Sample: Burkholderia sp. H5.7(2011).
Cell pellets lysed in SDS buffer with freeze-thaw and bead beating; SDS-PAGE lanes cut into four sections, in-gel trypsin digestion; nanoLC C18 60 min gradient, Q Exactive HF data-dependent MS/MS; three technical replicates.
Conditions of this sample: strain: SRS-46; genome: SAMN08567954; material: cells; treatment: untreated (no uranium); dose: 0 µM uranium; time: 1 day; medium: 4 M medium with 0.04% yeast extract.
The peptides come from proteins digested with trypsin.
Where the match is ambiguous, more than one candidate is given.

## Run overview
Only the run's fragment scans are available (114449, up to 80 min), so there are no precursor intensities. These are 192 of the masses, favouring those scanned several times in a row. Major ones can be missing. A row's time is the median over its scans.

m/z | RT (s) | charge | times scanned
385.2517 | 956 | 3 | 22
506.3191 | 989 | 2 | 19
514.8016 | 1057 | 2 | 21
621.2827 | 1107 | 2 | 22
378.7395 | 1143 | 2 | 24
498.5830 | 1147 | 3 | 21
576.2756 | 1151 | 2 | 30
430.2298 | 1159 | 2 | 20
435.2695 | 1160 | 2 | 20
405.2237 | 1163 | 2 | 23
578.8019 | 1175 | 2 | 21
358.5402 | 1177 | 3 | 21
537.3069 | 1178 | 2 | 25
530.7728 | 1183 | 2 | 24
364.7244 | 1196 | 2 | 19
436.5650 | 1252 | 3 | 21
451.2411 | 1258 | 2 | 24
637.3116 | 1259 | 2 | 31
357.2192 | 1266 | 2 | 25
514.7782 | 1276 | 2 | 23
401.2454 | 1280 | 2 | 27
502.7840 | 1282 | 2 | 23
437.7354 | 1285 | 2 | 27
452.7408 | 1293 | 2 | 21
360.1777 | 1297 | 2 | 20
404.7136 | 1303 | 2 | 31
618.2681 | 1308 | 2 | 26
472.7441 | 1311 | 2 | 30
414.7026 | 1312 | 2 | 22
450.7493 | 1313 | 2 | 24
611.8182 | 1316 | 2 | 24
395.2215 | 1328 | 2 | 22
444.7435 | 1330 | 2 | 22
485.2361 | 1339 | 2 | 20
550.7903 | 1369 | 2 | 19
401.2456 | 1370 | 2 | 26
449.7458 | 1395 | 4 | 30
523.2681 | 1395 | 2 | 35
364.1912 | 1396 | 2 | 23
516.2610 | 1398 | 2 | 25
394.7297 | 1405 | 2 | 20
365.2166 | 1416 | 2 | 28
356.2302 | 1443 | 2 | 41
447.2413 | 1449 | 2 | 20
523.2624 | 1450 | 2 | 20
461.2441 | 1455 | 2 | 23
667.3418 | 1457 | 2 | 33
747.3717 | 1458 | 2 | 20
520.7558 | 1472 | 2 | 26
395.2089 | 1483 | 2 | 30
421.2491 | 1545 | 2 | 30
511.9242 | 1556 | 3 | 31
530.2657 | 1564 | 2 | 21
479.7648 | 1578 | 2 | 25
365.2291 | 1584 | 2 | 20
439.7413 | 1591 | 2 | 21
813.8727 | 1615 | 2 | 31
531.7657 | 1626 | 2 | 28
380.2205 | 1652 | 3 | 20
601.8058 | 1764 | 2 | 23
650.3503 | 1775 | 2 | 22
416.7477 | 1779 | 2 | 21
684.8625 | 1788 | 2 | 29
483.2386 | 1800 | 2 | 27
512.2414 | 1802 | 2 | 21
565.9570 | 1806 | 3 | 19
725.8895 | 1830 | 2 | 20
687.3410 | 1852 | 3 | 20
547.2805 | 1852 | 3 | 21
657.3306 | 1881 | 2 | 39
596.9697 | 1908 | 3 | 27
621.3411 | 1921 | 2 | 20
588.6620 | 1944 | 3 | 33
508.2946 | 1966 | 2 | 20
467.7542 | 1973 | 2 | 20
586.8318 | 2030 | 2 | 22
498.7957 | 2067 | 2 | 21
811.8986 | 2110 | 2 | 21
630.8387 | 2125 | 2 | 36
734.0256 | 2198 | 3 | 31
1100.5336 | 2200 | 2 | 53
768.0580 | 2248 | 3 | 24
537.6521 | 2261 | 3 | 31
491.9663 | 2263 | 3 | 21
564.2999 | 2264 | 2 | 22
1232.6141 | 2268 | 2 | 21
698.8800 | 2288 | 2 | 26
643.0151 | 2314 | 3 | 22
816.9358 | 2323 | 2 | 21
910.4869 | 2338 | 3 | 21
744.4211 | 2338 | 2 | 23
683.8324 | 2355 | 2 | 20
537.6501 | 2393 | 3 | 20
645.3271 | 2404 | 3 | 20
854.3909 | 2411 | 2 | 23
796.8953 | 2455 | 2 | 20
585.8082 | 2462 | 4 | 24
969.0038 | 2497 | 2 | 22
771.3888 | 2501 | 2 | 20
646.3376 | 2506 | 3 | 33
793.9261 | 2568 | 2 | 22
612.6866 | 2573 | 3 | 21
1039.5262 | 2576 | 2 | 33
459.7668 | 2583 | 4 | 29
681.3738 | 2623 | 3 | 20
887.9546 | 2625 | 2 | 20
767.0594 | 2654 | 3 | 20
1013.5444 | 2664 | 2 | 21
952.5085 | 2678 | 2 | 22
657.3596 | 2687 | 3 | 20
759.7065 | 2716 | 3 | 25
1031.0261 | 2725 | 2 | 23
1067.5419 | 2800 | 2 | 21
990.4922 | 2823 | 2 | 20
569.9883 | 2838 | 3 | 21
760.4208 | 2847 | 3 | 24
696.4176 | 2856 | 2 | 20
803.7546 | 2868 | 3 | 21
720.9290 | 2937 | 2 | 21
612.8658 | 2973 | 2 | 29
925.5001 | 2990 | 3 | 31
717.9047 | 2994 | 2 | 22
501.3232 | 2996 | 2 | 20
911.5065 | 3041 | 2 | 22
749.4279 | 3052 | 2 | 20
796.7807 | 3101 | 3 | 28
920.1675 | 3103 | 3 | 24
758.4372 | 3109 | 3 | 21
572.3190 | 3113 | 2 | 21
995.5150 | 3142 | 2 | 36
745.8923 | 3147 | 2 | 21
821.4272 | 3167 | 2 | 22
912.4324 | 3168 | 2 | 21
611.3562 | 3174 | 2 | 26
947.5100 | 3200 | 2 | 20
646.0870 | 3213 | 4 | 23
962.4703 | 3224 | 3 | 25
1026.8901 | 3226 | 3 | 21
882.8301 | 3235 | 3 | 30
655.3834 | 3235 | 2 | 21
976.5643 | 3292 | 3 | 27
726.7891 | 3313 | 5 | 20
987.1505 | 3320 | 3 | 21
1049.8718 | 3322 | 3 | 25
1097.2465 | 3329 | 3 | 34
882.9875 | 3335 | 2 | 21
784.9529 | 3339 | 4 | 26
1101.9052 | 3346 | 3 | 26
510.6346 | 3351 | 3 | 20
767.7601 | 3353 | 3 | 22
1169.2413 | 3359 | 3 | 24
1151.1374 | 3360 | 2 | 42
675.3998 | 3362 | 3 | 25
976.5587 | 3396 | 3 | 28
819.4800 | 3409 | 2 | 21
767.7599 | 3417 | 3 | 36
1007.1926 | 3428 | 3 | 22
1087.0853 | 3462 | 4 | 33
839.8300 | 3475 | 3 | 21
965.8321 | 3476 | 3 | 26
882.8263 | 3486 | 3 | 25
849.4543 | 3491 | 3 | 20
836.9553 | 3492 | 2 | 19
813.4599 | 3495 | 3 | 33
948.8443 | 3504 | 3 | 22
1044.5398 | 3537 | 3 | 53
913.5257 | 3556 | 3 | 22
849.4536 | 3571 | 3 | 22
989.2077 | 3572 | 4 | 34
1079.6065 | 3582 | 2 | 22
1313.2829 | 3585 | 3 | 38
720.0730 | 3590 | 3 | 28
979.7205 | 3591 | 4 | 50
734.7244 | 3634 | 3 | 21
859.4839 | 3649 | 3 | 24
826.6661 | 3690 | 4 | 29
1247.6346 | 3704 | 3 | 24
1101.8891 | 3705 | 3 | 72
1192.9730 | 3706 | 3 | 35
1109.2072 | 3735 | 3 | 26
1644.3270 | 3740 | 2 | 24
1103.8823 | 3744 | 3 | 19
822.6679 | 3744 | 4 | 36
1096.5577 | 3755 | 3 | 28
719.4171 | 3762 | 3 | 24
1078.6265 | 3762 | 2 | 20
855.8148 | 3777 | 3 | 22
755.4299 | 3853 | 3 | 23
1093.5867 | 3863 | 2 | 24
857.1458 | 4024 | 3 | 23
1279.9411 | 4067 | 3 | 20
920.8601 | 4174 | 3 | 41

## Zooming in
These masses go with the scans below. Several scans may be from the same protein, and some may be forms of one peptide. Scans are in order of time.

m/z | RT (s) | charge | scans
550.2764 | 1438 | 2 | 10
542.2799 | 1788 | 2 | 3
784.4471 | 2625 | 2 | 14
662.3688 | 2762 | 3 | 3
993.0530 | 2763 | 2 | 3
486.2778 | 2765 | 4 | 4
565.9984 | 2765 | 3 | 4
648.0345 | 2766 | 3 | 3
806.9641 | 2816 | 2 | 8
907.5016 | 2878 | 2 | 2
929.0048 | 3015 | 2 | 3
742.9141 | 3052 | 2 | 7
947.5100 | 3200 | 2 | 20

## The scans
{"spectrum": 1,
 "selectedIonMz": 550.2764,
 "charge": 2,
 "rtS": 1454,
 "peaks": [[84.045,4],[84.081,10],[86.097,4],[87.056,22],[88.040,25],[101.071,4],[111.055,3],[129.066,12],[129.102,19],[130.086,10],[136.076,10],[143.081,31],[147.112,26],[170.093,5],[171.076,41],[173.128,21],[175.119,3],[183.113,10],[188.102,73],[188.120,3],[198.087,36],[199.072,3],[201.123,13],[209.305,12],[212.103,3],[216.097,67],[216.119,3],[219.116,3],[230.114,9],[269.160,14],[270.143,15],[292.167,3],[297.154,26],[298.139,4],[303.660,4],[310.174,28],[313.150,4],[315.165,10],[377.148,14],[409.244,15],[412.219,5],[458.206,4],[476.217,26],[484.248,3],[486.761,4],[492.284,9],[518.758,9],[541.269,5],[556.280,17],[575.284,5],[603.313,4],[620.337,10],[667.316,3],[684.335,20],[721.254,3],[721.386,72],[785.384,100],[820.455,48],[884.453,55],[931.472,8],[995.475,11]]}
Matched peaks:
m/z 147.112: y(1) +K
m/z 310.174: y(2) +Y
m/z 409.244: y(3) +V
m/z 556.280: y(4) +M[Oxidation]
m/z 684.335: y(5) +Q
m/z 785.384: y(6) +T
m/z 884.453: y(7) +V
m/z 216.097: b(2) +NT
m/z 315.165: b(3) +V
m/z 129.102: y(1)-H2O
m/z 130.086: y(1)-NH3
m/z 292.167: y(2)-H2O
m/z 492.284: y(4)-CH4SO
m/z 620.337: y(5)-CH4SO
m/z 667.316: y(5)-NH3
m/z 721.386: y(6)-CH4SO
m/z 820.455: y(7)-CH4SO
m/z 484.248: y(8)-H2O^2+
m/z 198.087: b(2)-H2O
m/z 199.072: b(2)-NH3
m/z 297.154: b(3)-H2O
m/z 298.139: b(3)-NH3
m/z 87.056: a(1)
m/z 188.102: a(2)
m/z 541.269: p-H2O^2+
m/z 173.128: int. TV-CO
m/z 183.113: int. TV-H2O
m/z 201.123: int. TV
m/z 212.103: int. TQ-H2O
m/z 230.114: int. TQ
m/z 377.148: int. TQM[Oxidation]
m/z 476.217: int. VTQM[Oxidation]
m/z 84.045: Imm-Q-NH3
m/z 84.081: Imm-K-NH3
m/z 101.071: Imm-Q
m/z 136.076: Imm-Y
Likeliest peptide: NTVTQM[Oxidation]VYK
Estimated confidence: very high
Runners-up: none close

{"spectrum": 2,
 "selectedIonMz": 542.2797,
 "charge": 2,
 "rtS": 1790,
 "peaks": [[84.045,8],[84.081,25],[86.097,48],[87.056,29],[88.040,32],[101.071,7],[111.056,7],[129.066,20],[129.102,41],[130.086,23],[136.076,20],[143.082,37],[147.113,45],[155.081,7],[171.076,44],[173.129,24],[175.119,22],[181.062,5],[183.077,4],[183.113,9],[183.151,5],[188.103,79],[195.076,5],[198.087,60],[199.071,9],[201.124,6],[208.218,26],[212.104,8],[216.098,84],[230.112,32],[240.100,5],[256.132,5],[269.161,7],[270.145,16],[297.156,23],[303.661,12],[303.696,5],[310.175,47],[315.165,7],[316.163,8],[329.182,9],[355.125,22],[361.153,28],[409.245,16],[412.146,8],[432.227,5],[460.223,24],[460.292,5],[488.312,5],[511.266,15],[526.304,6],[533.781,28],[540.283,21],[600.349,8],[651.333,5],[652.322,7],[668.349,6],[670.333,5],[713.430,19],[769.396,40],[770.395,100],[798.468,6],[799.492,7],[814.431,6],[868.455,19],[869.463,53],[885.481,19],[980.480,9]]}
Relative to scan 1, the neutral mass is about 15.99 Da lighter. The peaks in common include scan 1's b(2), b(3), y(1), y(2) and y(3). Moved by the same mass: that scan's y(4) to 540.283, y(5) to 668.349, y(6) to 769.396, y(7) to 868.455.
Matched peaks:
m/z 147.113: y(1) +K
m/z 310.175: y(2) +Y
m/z 409.245: y(3) +V
m/z 540.283: y(4) +M
m/z 668.349: y(5) +Q
m/z 769.396: y(6) +T
m/z 868.455: y(7) +V
m/z 216.098: b(2) +NT
m/z 315.165: b(3) +V
m/z 129.102: y(1)-H2O
m/z 130.086: y(1)-NH3
m/z 198.087: b(2)-H2O
m/z 199.071: b(2)-NH3
m/z 297.156: b(3)-H2O
m/z 87.056: a(1)
m/z 188.103: a(2)
m/z 329.182: int. VTQ
m/z 361.153: int. TQM
m/z 460.223: int. VTQM
m/z 84.045: Imm-Q-NH3
m/z 84.081: Imm-K-NH3
m/z 101.071: Imm-Q
m/z 136.076: Imm-Y
Likeliest peptide: NTVTQMVYK
Estimated confidence: very high
Runners-up: none close

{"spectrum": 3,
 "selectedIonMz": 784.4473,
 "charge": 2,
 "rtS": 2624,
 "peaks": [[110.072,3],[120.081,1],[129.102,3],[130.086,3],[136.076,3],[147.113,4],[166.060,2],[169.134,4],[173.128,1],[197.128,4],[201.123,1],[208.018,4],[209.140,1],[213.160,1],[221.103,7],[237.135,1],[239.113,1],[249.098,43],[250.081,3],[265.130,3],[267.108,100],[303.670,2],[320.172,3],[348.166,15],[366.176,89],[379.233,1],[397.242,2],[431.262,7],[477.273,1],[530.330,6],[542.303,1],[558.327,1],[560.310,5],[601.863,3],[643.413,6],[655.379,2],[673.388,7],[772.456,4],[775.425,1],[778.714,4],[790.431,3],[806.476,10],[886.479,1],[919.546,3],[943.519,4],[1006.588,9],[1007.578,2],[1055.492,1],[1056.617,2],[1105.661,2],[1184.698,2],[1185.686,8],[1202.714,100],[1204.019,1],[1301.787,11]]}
Matched peaks:
m/z 147.113: y(1) +K
m/z 431.262: y(4) +NGI
m/z 530.330: y(5) +V
m/z 643.413: y(6) +L
m/z 806.476: y(7) +Y
m/z 1006.588: y(9) +SI
m/z 1105.661: y(10) +V
m/z 1202.714: y(11) +P
m/z 601.863: y(11)^2+
m/z 1301.787: y(12) +V
m/z 267.108: b(2) +EH
m/z 366.176: b(3) +V
m/z 129.102: y(1)-H2O
m/z 130.086: y(1)-NH3
m/z 1184.698: y(11)-H2O
m/z 1185.686: y(11)-NH3
m/z 249.098: b(2)-H2O
m/z 348.166: b(3)-H2O
m/z 560.310: b(10)-H2O^2+
m/z 239.113: a(2)
m/z 169.134: int. VP-CO
m/z 173.128: int. SI-CO
m/z 197.128: int. VP
m/z 201.123: int. SI
m/z 209.140: int. HV-CO
m/z 213.160: int. LV
m/z 237.135: int. HV
m/z 397.242: int. PVSI
m/z 477.273: int. SIYL
m/z 673.388: int. PVSIYL
m/z 110.072: Imm-H
m/z 136.076: Imm-Y
Likeliest peptide: EHVPVSIYLVNGIK
Estimated confidence: very high
Runners-up: none close

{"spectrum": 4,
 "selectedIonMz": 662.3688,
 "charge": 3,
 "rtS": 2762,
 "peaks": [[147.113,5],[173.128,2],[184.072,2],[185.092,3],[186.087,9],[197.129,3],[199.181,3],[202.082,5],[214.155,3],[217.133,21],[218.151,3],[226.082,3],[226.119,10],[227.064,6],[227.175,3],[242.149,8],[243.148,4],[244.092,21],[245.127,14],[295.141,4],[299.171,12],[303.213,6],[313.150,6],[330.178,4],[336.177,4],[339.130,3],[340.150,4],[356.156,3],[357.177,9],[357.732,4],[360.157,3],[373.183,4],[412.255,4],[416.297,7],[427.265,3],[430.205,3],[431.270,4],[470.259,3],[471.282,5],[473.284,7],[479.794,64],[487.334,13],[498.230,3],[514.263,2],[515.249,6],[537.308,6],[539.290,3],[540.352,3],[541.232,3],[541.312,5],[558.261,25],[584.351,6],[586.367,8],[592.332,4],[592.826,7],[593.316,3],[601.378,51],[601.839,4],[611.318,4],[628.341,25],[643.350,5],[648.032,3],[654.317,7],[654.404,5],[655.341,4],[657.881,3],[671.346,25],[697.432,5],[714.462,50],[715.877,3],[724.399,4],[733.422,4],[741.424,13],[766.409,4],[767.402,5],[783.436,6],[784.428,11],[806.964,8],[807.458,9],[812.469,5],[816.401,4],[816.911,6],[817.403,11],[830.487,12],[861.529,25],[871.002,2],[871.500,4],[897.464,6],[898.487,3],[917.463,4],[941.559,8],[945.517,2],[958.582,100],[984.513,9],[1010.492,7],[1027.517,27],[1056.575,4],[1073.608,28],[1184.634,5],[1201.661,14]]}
Matched peaks:
m/z 147.113: y(1) +K
m/z 303.213: y(2) +R
m/z 416.297: y(3) +L
m/z 487.334: y(4) +A
m/z 601.378: y(5) +N
m/z 714.462: y(6) +L
m/z 357.732: y(6)^2+
m/z 861.529: y(7) +F
m/z 431.270: y(7)^2+
m/z 958.582: y(8) +P
m/z 479.794: y(8)^2+
m/z 1073.608: y(9) +D
m/z 537.308: y(9)^2+
m/z 1201.661: y(10) +Q
m/z 657.881: y(11)^2+ +L
m/z 806.964: y(14)^2+ +GQL
m/z 871.002: y(15)^2+ +K
m/z 373.183: b(3) +[Carbamyl]-SNK
m/z 430.205: b(4) +G
m/z 558.261: b(5) +Q
m/z 671.346: b(6) +L
m/z 336.177: b(6)^2+
m/z 784.428: b(7) +L
m/z 1027.517: b(9) +QD
m/z 514.263: b(9)^2+
m/z 584.351: y(5)-NH3
m/z 697.432: y(6)-NH3
m/z 941.559: y(8)-NH3
m/z 471.282: y(8)-NH3^2+
m/z 1056.575: y(9)-NH3
m/z 1184.634: y(10)-NH3
m/z 592.332: y(10)-H2O^2+
m/z 592.826: y(10)-NH3^2+
m/z 356.156: b(3)-NH3
m/z 541.232: b(5)-NH3
m/z 654.317: b(6)-NH3
m/z 767.402: b(7)-NH3
m/z 1010.492: b(9)-NH3
m/z 643.350: a(6)
m/z 186.087: int. GQ
m/z 199.181: int. LL-CO
m/z 214.155: int. QL-CO
m/z 217.133: int. PF-CO
m/z 227.175: int. LL
m/z 242.149: int. QL
m/z 244.092: int. QD
m/z 245.127: int. PF
m/z 299.171: int. GQL
m/z 357.177: int. LQD
m/z 360.157: int. DPF
m/z 412.255: int. GQLL
m/z 427.265: int. KGQL
m/z 470.259: int. LLQD
m/z 807.458: y(14)^2+ iso1
m/z 871.500: y(15)^2+ iso1
Likeliest peptide: [Carbamyl]-SNKGQLLQDPFLNALRK
Estimated confidence: high
Runners-up: none close

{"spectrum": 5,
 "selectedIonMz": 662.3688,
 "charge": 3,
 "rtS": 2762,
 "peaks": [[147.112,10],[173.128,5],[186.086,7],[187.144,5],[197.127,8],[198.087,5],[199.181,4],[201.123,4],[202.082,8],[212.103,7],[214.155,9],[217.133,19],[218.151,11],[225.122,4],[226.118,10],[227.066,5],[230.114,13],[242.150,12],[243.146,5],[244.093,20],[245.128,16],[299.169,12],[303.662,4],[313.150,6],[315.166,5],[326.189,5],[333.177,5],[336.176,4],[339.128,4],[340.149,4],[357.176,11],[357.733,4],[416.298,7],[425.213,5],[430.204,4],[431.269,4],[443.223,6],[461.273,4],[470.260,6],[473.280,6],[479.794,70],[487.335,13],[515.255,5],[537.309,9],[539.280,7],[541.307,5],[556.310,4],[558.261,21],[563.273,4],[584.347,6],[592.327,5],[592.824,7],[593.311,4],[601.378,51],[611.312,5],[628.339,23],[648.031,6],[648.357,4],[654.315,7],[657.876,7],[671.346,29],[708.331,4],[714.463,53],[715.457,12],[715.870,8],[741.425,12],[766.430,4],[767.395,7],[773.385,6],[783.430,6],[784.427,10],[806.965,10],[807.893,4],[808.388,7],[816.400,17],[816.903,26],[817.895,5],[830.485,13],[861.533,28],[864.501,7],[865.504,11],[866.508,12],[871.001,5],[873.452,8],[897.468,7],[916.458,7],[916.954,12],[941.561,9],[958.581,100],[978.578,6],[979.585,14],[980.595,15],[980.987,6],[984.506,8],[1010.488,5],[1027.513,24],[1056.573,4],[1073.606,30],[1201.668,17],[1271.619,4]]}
Same precursor as scan 4 and at about the same time. The peaks in common include that scan's y(8), y(8)^2+, y(9), y(9)^2+, y(10), y(11)^2+, y(14)^2+ and y(15)^2+.
Matched peaks:
m/z 147.112: y(1) +K
m/z 416.298: y(3) +LR
m/z 487.335: y(4) +A
m/z 601.378: y(5) +N
m/z 714.463: y(6) +L
m/z 357.733: y(6)^2+
m/z 861.533: y(7) +F
m/z 431.269: y(7)^2+
m/z 958.581: y(8) +P
m/z 479.794: y(8)^2+
m/z 1073.606: y(9) +D
m/z 537.309: y(9)^2+
m/z 1201.668: y(10) +Q
m/z 657.876: y(11)^2+ +L
m/z 806.965: y(14)^2+ +GQL
m/z 871.001: y(15)^2+ +K
m/z 430.204: b(4)
m/z 558.261: b(5) +Q
m/z 671.346: b(6) +L
m/z 336.176: b(6)^2+
m/z 784.427: b(7) +L
m/z 1027.513: b(9) +QD
m/z 584.347: y(5)-NH3
m/z 941.561: y(8)-NH3
m/z 1056.573: y(9)-NH3
m/z 592.327: y(10)-H2O^2+
m/z 592.824: y(10)-NH3^2+
m/z 654.315: b(6)-NH3
m/z 767.395: b(7)-NH3
m/z 1010.488: b(9)-NH3
m/z 186.086: int. GQ
m/z 214.155: int. QL-CO
m/z 217.133: int. PF-CO
m/z 242.150: int. QL
m/z 243.146: int. NK
m/z 244.093: int. QD
m/z 245.128: int. PF
m/z 299.169: int. GQL
m/z 357.176: int. LQD
m/z 470.260: int. LLQD
Likeliest peptide: [Carbamyl]-SNKGQLLQDPFLNALRK
Estimated confidence: high
Runners-up: none close

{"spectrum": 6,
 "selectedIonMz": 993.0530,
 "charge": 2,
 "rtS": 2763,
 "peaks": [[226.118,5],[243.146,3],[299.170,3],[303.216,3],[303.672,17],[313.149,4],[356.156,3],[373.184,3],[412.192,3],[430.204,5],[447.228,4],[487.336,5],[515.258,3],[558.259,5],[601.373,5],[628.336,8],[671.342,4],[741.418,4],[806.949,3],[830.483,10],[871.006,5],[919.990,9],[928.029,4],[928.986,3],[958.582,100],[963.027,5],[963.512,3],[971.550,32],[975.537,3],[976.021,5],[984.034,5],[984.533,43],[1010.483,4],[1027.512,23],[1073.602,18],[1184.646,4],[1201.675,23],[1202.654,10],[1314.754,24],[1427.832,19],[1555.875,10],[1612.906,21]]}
The same neutral mass as scan 4, at another charge and at about the same time. Recurring here: scan 4's y(2), y(4), y(5), y(8), y(9), y(10), y(14)^2+ and y(15)^2+.
Matched peaks:
m/z 303.216: y(2) +RK
m/z 487.336: y(4) +AL
m/z 601.373: y(5) +N
m/z 958.582: y(8) +PFL
m/z 1073.602: y(9) +D
m/z 1201.675: y(10) +Q
m/z 1314.754: y(11) +L
m/z 1427.832: y(12) +L
m/z 1555.875: y(13) +Q
m/z 1612.906: y(14) +G
m/z 806.949: y(14)^2+
m/z 871.006: y(15)^2+ +K
m/z 928.029: y(16)^2+ +N
m/z 373.184: b(3) +[Carbamyl]-SNK
m/z 430.204: b(4) +G
m/z 558.259: b(5) +Q
m/z 671.342: b(6) +L
m/z 1027.512: b(9) +LQD
m/z 919.990: b(16)^2+
m/z 1184.646: y(10)-NH3
m/z 356.156: b(3)-NH3
m/z 412.192: b(4)-H2O
m/z 1010.483: b(9)-NH3
m/z 984.034: p-H2O^2+
m/z 984.533: p-NH3^2+
m/z 243.146: int. NK
m/z 299.170: int. GQL
Likeliest peptide: [Carbamyl]-SNKGQLLQDPFLNALRK
Estimated confidence: high
Runners-up: none close

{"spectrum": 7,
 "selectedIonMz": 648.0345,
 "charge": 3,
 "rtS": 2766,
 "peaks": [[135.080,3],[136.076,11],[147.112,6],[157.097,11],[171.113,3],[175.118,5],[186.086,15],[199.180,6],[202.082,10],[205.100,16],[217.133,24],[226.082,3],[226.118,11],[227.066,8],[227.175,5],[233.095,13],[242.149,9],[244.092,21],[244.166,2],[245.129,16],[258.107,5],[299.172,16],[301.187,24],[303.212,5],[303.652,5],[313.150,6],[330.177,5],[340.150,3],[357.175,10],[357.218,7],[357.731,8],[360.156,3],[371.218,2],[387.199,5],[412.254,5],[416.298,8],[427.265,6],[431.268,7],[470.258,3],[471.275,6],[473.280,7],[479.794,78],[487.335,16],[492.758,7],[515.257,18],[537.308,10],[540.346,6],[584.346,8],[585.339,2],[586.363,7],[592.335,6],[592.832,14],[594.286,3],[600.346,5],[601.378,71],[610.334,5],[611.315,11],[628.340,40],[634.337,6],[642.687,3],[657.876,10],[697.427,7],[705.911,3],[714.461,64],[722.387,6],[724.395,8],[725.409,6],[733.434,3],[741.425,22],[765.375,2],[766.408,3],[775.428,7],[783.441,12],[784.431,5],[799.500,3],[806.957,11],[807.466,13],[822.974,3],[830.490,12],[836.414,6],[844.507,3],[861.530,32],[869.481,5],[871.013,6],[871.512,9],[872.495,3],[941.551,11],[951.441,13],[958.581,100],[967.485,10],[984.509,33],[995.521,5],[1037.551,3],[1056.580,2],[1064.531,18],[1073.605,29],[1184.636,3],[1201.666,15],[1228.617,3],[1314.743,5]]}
Against scan 4, the neutral mass is about 43.00 Da lighter. Shared peaks include that scan's y(8), y(8)^2+, y(9), y(9)^2+, y(10), y(11)^2+, y(14)^2+ and y(15)^2+. Shifted by that mass: scan 4's b(3) to 330.177, b(4) to 387.199, b(5) to 515.257, b(6) to 628.340, b(7) to 741.425.
Matched peaks:
m/z 147.112: y(1) +K
m/z 303.212: y(2) +R
m/z 416.298: y(3) +L
m/z 487.335: y(4) +A
m/z 601.378: y(5) +N
m/z 714.461: y(6) +L
m/z 357.731: y(6)^2+
m/z 861.530: y(7) +F
m/z 431.268: y(7)^2+
m/z 958.581: y(8) +P
m/z 479.794: y(8)^2+
m/z 1073.605: y(9) +D
m/z 537.308: y(9)^2+
m/z 1201.666: y(10) +Q
m/z 1314.743: y(11) +L
m/z 657.876: y(11)^2+
m/z 806.957: y(14)^2+ +GQL
m/z 871.013: y(15)^2+ +K
m/z 202.082: b(2) +SN
m/z 330.177: b(3) +K
m/z 387.199: b(4) +G
m/z 515.257: b(5) +Q
m/z 628.340: b(6) +L
m/z 741.425: b(7) +L
m/z 371.218: b(7)^2+
m/z 869.481: b(8) +Q
m/z 984.509: b(9) +D
m/z 492.758: b(9)^2+
m/z 1228.617: b(11) +PF
m/z 584.346: y(5)-NH3
m/z 697.427: y(6)-NH3
m/z 844.507: y(7)-NH3
m/z 941.551: y(8)-NH3
m/z 471.275: y(8)-NH3^2+
m/z 1056.580: y(9)-NH3
m/z 1184.636: y(10)-NH3
m/z 592.335: y(10)-H2O^2+
m/z 705.911: y(12)-NH3^2+
m/z 313.150: b(3)-NH3
m/z 610.334: b(6)-H2O
m/z 611.315: b(6)-NH3
m/z 724.395: b(7)-NH3
m/z 967.485: b(9)-NH3
m/z 1064.531: b(10)-NH3
m/z 600.346: a(6)
m/z 186.086: int. GQ
m/z 199.180: int. LL-CO
m/z 217.133: int. PF-CO
m/z 227.175: int. LL
m/z 242.149: int. QL
m/z 244.092: int. QD
m/z 245.129: int. PF
m/z 299.172: int. GQL
m/z 357.175: int. LQD
m/z 360.156: int. DPF
m/z 412.254: int. GQLL
m/z 427.265: int. KGQL
m/z 470.258: int. LLQD
m/z 871.512: y(15)^2+ iso1
Likeliest peptide: SNKGQLLQDPFLNALRK
Estimated confidence: very high
Runners-up: none close

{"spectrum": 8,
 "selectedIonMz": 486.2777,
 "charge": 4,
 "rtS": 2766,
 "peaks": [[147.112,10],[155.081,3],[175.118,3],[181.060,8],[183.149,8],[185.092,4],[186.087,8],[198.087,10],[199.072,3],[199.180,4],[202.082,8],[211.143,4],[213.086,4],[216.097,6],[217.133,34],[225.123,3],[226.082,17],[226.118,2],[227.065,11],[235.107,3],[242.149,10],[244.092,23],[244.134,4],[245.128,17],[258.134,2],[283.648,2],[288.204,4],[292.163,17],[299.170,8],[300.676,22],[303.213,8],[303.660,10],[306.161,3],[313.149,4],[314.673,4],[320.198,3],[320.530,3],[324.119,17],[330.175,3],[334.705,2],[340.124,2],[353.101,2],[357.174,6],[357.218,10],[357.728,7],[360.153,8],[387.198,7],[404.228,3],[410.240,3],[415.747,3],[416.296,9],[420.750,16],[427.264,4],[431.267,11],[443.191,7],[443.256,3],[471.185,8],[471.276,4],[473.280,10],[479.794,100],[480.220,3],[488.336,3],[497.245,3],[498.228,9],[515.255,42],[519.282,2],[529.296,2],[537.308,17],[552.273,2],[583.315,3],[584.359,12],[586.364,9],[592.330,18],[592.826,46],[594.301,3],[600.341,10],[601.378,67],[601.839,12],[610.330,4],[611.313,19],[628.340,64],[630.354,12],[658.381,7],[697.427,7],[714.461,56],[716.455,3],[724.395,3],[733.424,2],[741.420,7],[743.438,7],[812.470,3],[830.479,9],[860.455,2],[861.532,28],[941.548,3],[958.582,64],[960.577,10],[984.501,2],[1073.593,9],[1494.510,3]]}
The same neutral mass as scan 7, at another charge and at about the same time. The peaks in common include scan 7's y(6), y(6)^2+, y(7), y(7)^2+, y(8), y(8)^2+, y(9) and y(9)^2+.
Matched peaks:
m/z 147.112: y(1) +K
m/z 303.213: y(2) +R
m/z 416.296: y(3) +L
m/z 601.378: y(5) +NA
m/z 714.461: y(6) +L
m/z 357.728: y(6)^2+
m/z 861.532: y(7) +F
m/z 431.267: y(7)^2+
m/z 958.582: y(8) +P
m/z 479.794: y(8)^2+
m/z 320.198: y(8)^3+
m/z 1073.593: y(9) +D
m/z 537.308: y(9)^2+
m/z 202.082: b(2) +SN
m/z 330.175: b(3) +K
m/z 387.198: b(4) +G
m/z 515.255: b(5) +Q
m/z 258.134: b(5)^2+
m/z 628.340: b(6) +L
m/z 314.673: b(6)^2+
m/z 741.420: b(7) +L
m/z 984.501: b(9) +QD
m/z 697.427: y(6)-NH3
m/z 941.548: y(8)-NH3
m/z 471.276: y(8)-NH3^2+
m/z 592.330: y(10)-H2O^2+
m/z 592.826: y(10)-NH3^2+
m/z 313.149: b(3)-NH3
m/z 497.245: b(5)-H2O
m/z 498.228: b(5)-NH3
m/z 610.330: b(6)-H2O
m/z 611.313: b(6)-NH3
m/z 306.161: b(6)-NH3^2+
m/z 724.395: b(7)-NH3
m/z 600.341: a(6)
m/z 185.092: int. DP-CO
m/z 186.087: int. GQ
m/z 213.086: int. DP
m/z 216.097: int. QD-CO
m/z 217.133: int. PF-CO
m/z 242.149: int. QL
m/z 244.092: int. QD
m/z 245.128: int. PF
m/z 299.170: int. GQL
m/z 357.174: int. LQD
m/z 360.153: int. DPF
m/z 427.264: int. KGQL
m/z 320.530: y(8)^3+ iso1
Likeliest peptide: SNKGQLLQDPFLNALRK
Estimated confidence: very high
Runners-up: none close

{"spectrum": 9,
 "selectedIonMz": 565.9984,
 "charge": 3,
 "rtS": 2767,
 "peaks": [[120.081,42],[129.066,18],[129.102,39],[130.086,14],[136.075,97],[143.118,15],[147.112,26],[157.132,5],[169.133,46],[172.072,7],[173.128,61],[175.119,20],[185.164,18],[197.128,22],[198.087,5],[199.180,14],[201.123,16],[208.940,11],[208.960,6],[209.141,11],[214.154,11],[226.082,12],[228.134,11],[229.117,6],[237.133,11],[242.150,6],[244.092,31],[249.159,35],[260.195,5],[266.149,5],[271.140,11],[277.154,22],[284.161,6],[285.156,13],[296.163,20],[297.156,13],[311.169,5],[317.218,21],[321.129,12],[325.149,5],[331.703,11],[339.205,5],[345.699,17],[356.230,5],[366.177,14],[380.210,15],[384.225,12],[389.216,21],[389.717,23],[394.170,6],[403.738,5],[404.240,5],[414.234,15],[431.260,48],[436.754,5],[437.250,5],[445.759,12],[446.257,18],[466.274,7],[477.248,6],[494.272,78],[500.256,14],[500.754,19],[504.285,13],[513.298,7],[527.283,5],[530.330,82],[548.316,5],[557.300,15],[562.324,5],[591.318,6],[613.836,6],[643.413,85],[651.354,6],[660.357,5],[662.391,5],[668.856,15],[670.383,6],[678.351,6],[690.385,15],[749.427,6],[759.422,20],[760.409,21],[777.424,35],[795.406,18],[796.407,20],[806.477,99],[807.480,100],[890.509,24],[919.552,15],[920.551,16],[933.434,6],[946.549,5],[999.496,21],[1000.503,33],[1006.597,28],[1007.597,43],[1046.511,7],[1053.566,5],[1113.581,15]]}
Against scan 3, this peptide measures about 128.09 Da heavier. The peaks in common include scan 3's y(1), y(4), y(5), y(6), y(7) and y(9). Shifted by that mass: that scan's b(3) to 494.272 (b(4) here).
Matched peaks:
m/z 147.112: y(1) +K
m/z 260.195: y(2) +I
m/z 317.218: y(3) +G
m/z 431.260: y(4) +N
m/z 530.330: y(5) +V
m/z 643.413: y(6) +L
m/z 806.477: y(7) +Y
m/z 403.738: y(7)^2+
m/z 919.552: y(8) +I
m/z 1006.597: y(9) +S
m/z 494.272: b(4)
m/z 591.318: b(5) +P
m/z 296.163: b(5)^2+
m/z 690.385: b(6) +V
m/z 345.699: b(6)^2+
m/z 777.424: b(7) +S
m/z 389.216: b(7)^2+
m/z 890.509: b(8) +I
m/z 445.759: b(8)^2+
m/z 1053.566: b(9) +Y
m/z 527.283: b(9)^2+
m/z 129.102: y(1)-H2O
m/z 130.086: y(1)-NH3
m/z 414.234: y(4)-NH3
m/z 513.298: y(5)-NH3
m/z 477.248: b(4)-NH3
m/z 759.422: b(7)-H2O
m/z 760.409: b(7)-NH3
m/z 380.210: b(7)-H2O^2+
m/z 436.754: b(8)-H2O^2+
m/z 437.250: b(8)-NH3^2+
m/z 466.274: a(4)
m/z 749.427: a(7)
m/z 169.133: int. VP-CO
m/z 172.072: int. NG
m/z 173.128: int. SI-CO
m/z 197.128: int. VP
m/z 201.123: int. SI
m/z 209.141: int. HV-CO
m/z 237.133: int. HV
m/z 249.159: int. IY-CO
m/z 266.149: int. PVS-H2O
m/z 271.140: int. VNG
m/z 277.154: int. IY
m/z 284.161: int. PVS
m/z 285.156: int. NGI
m/z 366.177: int. EHV
m/z 384.225: int. LVNG
m/z 136.075: Imm-Y
m/z 404.240: y(7)^2+ iso1
m/z 807.480: y(7) iso1
m/z 920.551: y(8) iso1
Likeliest peptide: KEHVPVSIYLVNGIK
Estimated confidence: very high
Runners-up: none close
Probably mixed in: GDAVQLIGFGSFGSGKR, 3+, precursor 565.96. Ions: y(1) 175.119, b(3) 244.092, y(5) 504.285, y(6) 651.354, y(8) 795.406, y(10) 999.496

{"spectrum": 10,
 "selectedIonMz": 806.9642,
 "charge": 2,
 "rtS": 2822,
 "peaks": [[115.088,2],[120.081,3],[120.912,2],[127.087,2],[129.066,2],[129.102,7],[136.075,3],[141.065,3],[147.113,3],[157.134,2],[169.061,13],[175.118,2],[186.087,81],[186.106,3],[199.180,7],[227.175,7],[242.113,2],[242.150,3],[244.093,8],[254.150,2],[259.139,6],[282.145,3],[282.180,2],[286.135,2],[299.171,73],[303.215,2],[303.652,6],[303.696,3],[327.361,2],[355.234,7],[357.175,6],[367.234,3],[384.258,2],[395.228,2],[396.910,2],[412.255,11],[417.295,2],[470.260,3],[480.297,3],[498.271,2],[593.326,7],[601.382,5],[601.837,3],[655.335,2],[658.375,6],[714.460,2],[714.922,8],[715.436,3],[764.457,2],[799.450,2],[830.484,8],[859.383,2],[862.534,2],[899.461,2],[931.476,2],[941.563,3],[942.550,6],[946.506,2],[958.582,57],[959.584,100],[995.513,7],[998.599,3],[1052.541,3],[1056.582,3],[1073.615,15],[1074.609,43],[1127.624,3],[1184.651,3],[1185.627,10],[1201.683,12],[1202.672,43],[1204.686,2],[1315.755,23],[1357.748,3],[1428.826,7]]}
Relative to scan 7, the neutral mass is about 329.17 Da lighter. Recurring here: scan 7's y(1), y(2), y(5), y(6), y(8) and y(9). Moved by the same mass: scan 7's b(5) to 186.087 (b(2) here), b(6) to 299.171 (b(3) here), b(7) to 412.255 (b(4) here), b(9) to 655.335 (b(6) here), b(11) to 899.461 (b(8) here).
Matched peaks:
m/z 147.113: y(1) +K
m/z 303.215: y(2) +R
m/z 601.382: y(5) +NAL
m/z 714.460: y(6) +L
m/z 958.582: y(8) +PF
m/z 1073.615: y(9) +D
m/z 186.087: b(2) +GQ
m/z 299.171: b(3) +L
m/z 412.255: b(4) +L
m/z 655.335: b(6) +QD
m/z 899.461: b(8) +PF
m/z 129.102: y(1)-H2O
m/z 941.563: y(8)-NH3
m/z 1056.582: y(9)-NH3
m/z 1184.651: y(10)-NH3
m/z 169.061: b(2)-NH3
m/z 282.145: b(3)-NH3
m/z 395.228: b(4)-NH3
m/z 995.513: b(9)-NH3
m/z 384.258: a(4)
m/z 199.180: int. LL-CO
m/z 227.175: int. LL
m/z 242.150: int. QL
m/z 244.093: int. QD
m/z 355.234: int. QLL
m/z 357.175: int. LQD
m/z 470.260: int. LLQD
m/z 120.081: Imm-F
Likeliest peptide: GQLLQDPFLNALRK
Estimated confidence: very high
Runners-up: none close

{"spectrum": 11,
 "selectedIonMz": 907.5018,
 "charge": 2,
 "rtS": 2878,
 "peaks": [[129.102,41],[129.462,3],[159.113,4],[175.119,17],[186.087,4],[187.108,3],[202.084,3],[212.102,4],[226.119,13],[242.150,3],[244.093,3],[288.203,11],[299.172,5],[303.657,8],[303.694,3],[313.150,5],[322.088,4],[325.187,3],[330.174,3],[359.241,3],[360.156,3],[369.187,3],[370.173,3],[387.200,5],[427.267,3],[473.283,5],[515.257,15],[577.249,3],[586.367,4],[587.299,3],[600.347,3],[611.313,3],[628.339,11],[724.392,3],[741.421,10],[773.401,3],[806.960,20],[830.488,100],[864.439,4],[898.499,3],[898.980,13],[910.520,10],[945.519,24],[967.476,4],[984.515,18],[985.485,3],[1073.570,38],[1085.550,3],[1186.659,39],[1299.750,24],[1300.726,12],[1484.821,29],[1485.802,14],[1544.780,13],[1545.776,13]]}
Against scan 7, the neutral mass is about 128.09 Da lighter. Shared peaks include that scan's b(2), b(3), b(4), b(5), b(6), b(7) and b(9). Shifted by that mass: scan 7's y(2) to 175.119 (y(1) here), y(3) to 288.203 (y(2) here), y(4) to 359.241 (y(3) here), y(5) to 473.283 (y(4) here), y(6) to 586.367 (y(5) here).
Matched peaks:
m/z 175.119: y(1) +R
m/z 288.203: y(2) +L
m/z 359.241: y(3) +A
m/z 473.283: y(4) +N
m/z 586.367: y(5) +L
m/z 830.488: y(7) +PF
m/z 945.519: y(8) +D
m/z 1073.570: y(9) +Q
m/z 1186.659: y(10) +L
m/z 1299.750: y(11) +L
m/z 1484.821: y(13) +GQ
m/z 806.960: y(14)^2+ +K
m/z 202.084: b(2) +SN
m/z 330.174: b(3) +K
m/z 387.200: b(4) +G
m/z 515.257: b(5) +Q
m/z 628.339: b(6) +L
m/z 741.421: b(7) +L
m/z 984.515: b(9) +QD
m/z 313.150: b(3)-NH3
m/z 369.187: b(4)-H2O
m/z 370.173: b(4)-NH3
m/z 611.313: b(6)-NH3
m/z 724.392: b(7)-NH3
m/z 967.476: b(9)-NH3
m/z 600.347: a(6)
m/z 898.499: p-H2O^2+
m/z 898.980: p-NH3^2+
m/z 186.087: int. GQ
m/z 242.150: int. QL
m/z 244.093: int. QD
m/z 299.172: int. GQL
m/z 360.156: int. DPF
m/z 427.267: int. KGQL
Likeliest peptide: SNKGQLLQDPFLNALR
Estimated confidence: very high
Runners-up: none close

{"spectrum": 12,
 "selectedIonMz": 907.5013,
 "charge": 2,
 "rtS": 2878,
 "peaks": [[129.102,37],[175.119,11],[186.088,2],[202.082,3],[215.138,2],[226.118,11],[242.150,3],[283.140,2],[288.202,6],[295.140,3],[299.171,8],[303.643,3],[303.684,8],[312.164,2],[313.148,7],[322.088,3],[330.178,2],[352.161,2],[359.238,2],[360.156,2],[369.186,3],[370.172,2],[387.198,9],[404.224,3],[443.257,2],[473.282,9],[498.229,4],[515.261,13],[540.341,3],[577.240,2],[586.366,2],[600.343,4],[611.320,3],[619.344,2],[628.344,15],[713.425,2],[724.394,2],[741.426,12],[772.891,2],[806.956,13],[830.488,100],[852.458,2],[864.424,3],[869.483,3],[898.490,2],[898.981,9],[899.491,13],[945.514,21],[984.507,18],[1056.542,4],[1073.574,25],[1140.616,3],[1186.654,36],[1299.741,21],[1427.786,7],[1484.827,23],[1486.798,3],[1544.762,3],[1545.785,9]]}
Same precursor as scan 11 and at about the same time. Shared peaks include scan 11's y(5), y(7), y(8), y(9), y(10), y(11), y(13) and y(14)^2+.
Matched peaks:
m/z 175.119: y(1) +R
m/z 288.202: y(2) +L
m/z 359.238: y(3) +A
m/z 473.282: y(4) +N
m/z 586.366: y(5) +L
m/z 830.488: y(7) +PF
m/z 945.514: y(8) +D
m/z 1073.574: y(9) +Q
m/z 1186.654: y(10) +L
m/z 1299.741: y(11) +L
m/z 1427.786: y(12) +Q
m/z 1484.827: y(13) +G
m/z 806.956: y(14)^2+ +K
m/z 202.082: b(2) +SN
m/z 330.178: b(3) +K
m/z 387.198: b(4) +G
m/z 515.261: b(5) +Q
m/z 628.344: b(6) +L
m/z 741.426: b(7) +L
m/z 869.483: b(8) +Q
m/z 984.507: b(9) +D
m/z 1056.542: y(9)-NH3
m/z 312.164: b(3)-H2O
m/z 313.148: b(3)-NH3
m/z 369.186: b(4)-H2O
m/z 370.172: b(4)-NH3
m/z 498.229: b(5)-NH3
m/z 611.320: b(6)-NH3
m/z 724.394: b(7)-NH3
m/z 852.458: b(8)-NH3
m/z 600.343: a(6)
m/z 713.425: a(7)
m/z 898.490: p-H2O^2+
m/z 898.981: p-NH3^2+
m/z 186.088: int. GQ
m/z 242.150: int. QL
m/z 299.171: int. GQL
m/z 360.156: int. DPF
Likeliest peptide: SNKGQLLQDPFLNALR
Estimated confidence: very high
Runners-up: none close

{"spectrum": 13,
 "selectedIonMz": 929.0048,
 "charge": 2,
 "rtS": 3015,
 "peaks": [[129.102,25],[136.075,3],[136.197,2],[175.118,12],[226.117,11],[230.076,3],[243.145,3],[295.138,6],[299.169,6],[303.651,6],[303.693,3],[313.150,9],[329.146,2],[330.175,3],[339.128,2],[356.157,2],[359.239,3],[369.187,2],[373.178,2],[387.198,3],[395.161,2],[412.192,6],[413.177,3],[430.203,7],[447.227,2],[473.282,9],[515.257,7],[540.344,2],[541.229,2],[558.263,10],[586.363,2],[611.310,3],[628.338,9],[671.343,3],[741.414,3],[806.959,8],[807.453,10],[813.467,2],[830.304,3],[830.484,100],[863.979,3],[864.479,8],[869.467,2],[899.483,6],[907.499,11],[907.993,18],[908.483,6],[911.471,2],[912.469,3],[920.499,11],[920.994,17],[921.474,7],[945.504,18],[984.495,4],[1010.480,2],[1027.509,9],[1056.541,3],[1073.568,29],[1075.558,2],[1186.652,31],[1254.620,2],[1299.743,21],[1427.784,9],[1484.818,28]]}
Compared with scan 11, this peptide measures about 43.01 Da heavier. Recurring here: scan 11's y(5), y(7), y(8), y(9), y(10), y(11), y(13) and y(14)^2+. Moved by the same mass: scan 11's b(3) to 373.178, b(4) to 430.203, b(5) to 558.263, b(6) to 671.343, b(9) to 1027.509.
Matched peaks:
m/z 175.118: y(1) +R
m/z 359.239: y(3) +AL
m/z 473.282: y(4) +N
m/z 586.363: y(5) +L
m/z 830.484: y(7) +PF
m/z 945.504: y(8) +D
m/z 1073.568: y(9) +Q
m/z 1186.652: y(10) +L
m/z 1299.743: y(11) +L
m/z 1427.784: y(12) +Q
m/z 1484.818: y(13) +G
m/z 806.959: y(14)^2+ +K
m/z 863.979: y(15)^2+ +N
m/z 373.178: b(3) +[Carbamyl]-SNK
m/z 430.203: b(4) +G
m/z 558.263: b(5) +Q
m/z 671.343: b(6) +L
m/z 1027.509: b(9) +LQD
m/z 1056.541: y(9)-NH3
m/z 356.157: b(3)-NH3
m/z 412.192: b(4)-H2O
m/z 413.177: b(4)-NH3
m/z 541.229: b(5)-NH3
m/z 1010.480: b(9)-NH3
m/z 243.145: int. NK
m/z 299.169: int. GQL
Likeliest peptide: [Carbamyl]-SNKGQLLQDPFLNALR
Estimated confidence: high
Runners-up: none close

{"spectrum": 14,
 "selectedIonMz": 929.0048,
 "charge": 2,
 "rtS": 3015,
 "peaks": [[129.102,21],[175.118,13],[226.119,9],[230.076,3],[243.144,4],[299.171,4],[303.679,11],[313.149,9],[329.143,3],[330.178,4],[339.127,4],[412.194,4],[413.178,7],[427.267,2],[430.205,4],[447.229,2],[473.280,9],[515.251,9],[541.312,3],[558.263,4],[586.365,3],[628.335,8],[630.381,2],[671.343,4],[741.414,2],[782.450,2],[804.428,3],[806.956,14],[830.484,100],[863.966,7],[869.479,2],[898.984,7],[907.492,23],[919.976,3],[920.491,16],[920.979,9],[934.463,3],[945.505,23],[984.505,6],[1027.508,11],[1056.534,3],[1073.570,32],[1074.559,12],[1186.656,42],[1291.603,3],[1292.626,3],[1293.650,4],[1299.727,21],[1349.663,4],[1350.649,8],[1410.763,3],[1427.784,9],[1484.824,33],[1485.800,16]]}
The same precursor as scan 13 and at about the same time. The peaks in common include that scan's y(8), y(9), y(10), y(11), y(12), y(13), y(14)^2+ and y(15)^2+.
Matched peaks:
m/z 175.118: y(1) +R
m/z 473.280: y(4) +NAL
m/z 586.365: y(5) +L
m/z 830.484: y(7) +PF
m/z 945.505: y(8) +D
m/z 1073.570: y(9) +Q
m/z 1186.656: y(10) +L
m/z 1299.727: y(11) +L
m/z 1427.784: y(12) +Q
m/z 1484.824: y(13) +G
m/z 806.956: y(14)^2+ +K
m/z 863.966: y(15)^2+ +N
m/z 430.205: b(4)
m/z 558.263: b(5) +Q
m/z 671.343: b(6) +L
m/z 1027.508: b(9) +LQD
m/z 1056.534: y(9)-NH3
m/z 1410.763: y(12)-NH3
m/z 412.194: b(4)-H2O
m/z 413.178: b(4)-NH3
m/z 919.976: p-H2O^2+
m/z 920.491: p-NH3^2+
m/z 243.144: int. NK
m/z 299.171: int. GQL
m/z 427.267: int. KGQL
Likeliest peptide: [Carbamyl]-SNKGQLLQDPFLNALR
Estimated confidence: moderate
Runners-up: SNK[Carbamyl]GQLLQDPFLNALR (very low)
Same sequence; the site is what is uncertain.

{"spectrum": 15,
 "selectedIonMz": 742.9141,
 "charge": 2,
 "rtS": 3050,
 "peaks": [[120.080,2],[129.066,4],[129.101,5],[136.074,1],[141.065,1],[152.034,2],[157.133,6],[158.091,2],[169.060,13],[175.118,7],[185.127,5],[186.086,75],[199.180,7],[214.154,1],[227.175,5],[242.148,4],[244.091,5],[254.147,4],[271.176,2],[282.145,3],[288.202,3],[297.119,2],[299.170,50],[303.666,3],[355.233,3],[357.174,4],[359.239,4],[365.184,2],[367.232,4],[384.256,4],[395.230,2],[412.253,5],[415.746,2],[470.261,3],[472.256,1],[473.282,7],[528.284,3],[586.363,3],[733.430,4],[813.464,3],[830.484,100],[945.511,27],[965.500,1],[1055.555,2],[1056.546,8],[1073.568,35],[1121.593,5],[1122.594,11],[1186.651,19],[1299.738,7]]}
Relative to scan 10, the neutral mass is about 128.10 Da lighter. Recurring here: that scan's b(2), b(3) and b(4). Shifted by that mass: that scan's y(2) to 175.118 (y(1) here), y(5) to 473.282 (y(4) here), y(6) to 586.363 (y(5) here), y(8) to 830.484 (y(7) here), y(9) to 945.511 (y(8) here).
Matched peaks:
m/z 175.118: y(1) +R
m/z 288.202: y(2) +L
m/z 359.239: y(3) +A
m/z 473.282: y(4) +N
m/z 586.363: y(5) +L
m/z 733.430: y(6) +F
m/z 830.484: y(7) +P
m/z 415.746: y(7)^2+
m/z 945.511: y(8) +D
m/z 1073.568: y(9) +Q
m/z 1186.651: y(10) +L
m/z 1299.738: y(11) +L
m/z 186.086: b(2) +GQ
m/z 299.170: b(3) +L
m/z 412.253: b(4) +L
m/z 813.464: y(7)-NH3
m/z 1055.555: y(9)-H2O
m/z 1056.546: y(9)-NH3
m/z 528.284: y(9)-H2O^2+
m/z 169.060: b(2)-NH3
m/z 282.145: b(3)-NH3
m/z 395.230: b(4)-NH3
m/z 158.091: a(2)
m/z 271.176: a(3)
m/z 384.256: a(4)
m/z 157.133: int. AL-CO
m/z 185.127: int. AL
m/z 199.180: int. LL-CO
m/z 214.154: int. QL-CO
m/z 227.175: int. LL
m/z 242.148: int. QL
m/z 244.091: int. QD
m/z 355.233: int. QLL
m/z 357.174: int. LQD
m/z 470.261: int. LLQD
m/z 472.256: int. PFLN
m/z 120.080: Imm-F
Likeliest peptide: GQLLQDPFLNALR
Estimated confidence: very high
Runners-up: none close

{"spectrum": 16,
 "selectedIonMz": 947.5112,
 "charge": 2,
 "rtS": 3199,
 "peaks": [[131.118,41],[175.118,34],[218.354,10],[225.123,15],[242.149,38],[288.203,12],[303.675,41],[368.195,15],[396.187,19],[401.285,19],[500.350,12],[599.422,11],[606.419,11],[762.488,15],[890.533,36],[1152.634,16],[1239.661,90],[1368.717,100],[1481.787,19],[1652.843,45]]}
Matched peaks:
m/z 175.118: y(1) +R
m/z 288.203: y(2) +L
m/z 401.285: y(3) +L
m/z 500.350: y(4) +V
m/z 599.422: y(5) +V
m/z 762.488: y(6) +Y
m/z 890.533: y(7) +Q
m/z 1152.634: y(9) +FD
m/z 1239.661: y(10) +S
m/z 1368.717: y(11) +E
m/z 1481.787: y(12) +I
m/z 1652.843: y(14) +GN
m/z 242.149: b(2) +LQ
m/z 225.123: b(2)-NH3
m/z 396.187: b(4)-NH3
Likeliest peptide: LQGNIESFDQYVVLLR
Estimated confidence: very high
Runners-up: none close

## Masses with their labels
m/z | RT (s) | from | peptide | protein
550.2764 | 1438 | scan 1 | NTVTQM[Oxidation]VYK | hfq
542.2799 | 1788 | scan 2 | NTVTQMVYK | hfq
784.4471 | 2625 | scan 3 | EHVPVSIYLVNGIK | hfq
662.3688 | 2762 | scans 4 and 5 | [Carbamyl]-SNKGQLLQDPFLNALRK | hfq
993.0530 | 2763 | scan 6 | [Carbamyl]-SNKGQLLQDPFLNALRK | hfq
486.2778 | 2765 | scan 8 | SNKGQLLQDPFLNALRK | hfq
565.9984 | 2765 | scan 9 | KEHVPVSIYLVNGIK | hfq
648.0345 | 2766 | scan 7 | SNKGQLLQDPFLNALRK | hfq
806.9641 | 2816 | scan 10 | GQLLQDPFLNALRK | hfq
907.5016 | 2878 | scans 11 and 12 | SNKGQLLQDPFLNALR | hfq
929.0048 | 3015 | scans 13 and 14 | [Carbamyl]-SNKGQLLQDPFLNALR | hfq
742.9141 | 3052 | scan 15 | GQLLQDPFLNALR | hfq
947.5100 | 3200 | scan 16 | LQGNIESFDQYVVLLR | hfq

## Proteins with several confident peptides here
- Scans 1, 2, 3, 4, 5, 6, 7, 8, 9, 10, 11, 12, 13, 14, 15 and 16: 8 peptides of RNA-binding protein Hfq (hfq, C9VZZ5, Burkholderia cepacia). These scans cover residues 2-57 of its 79 residues.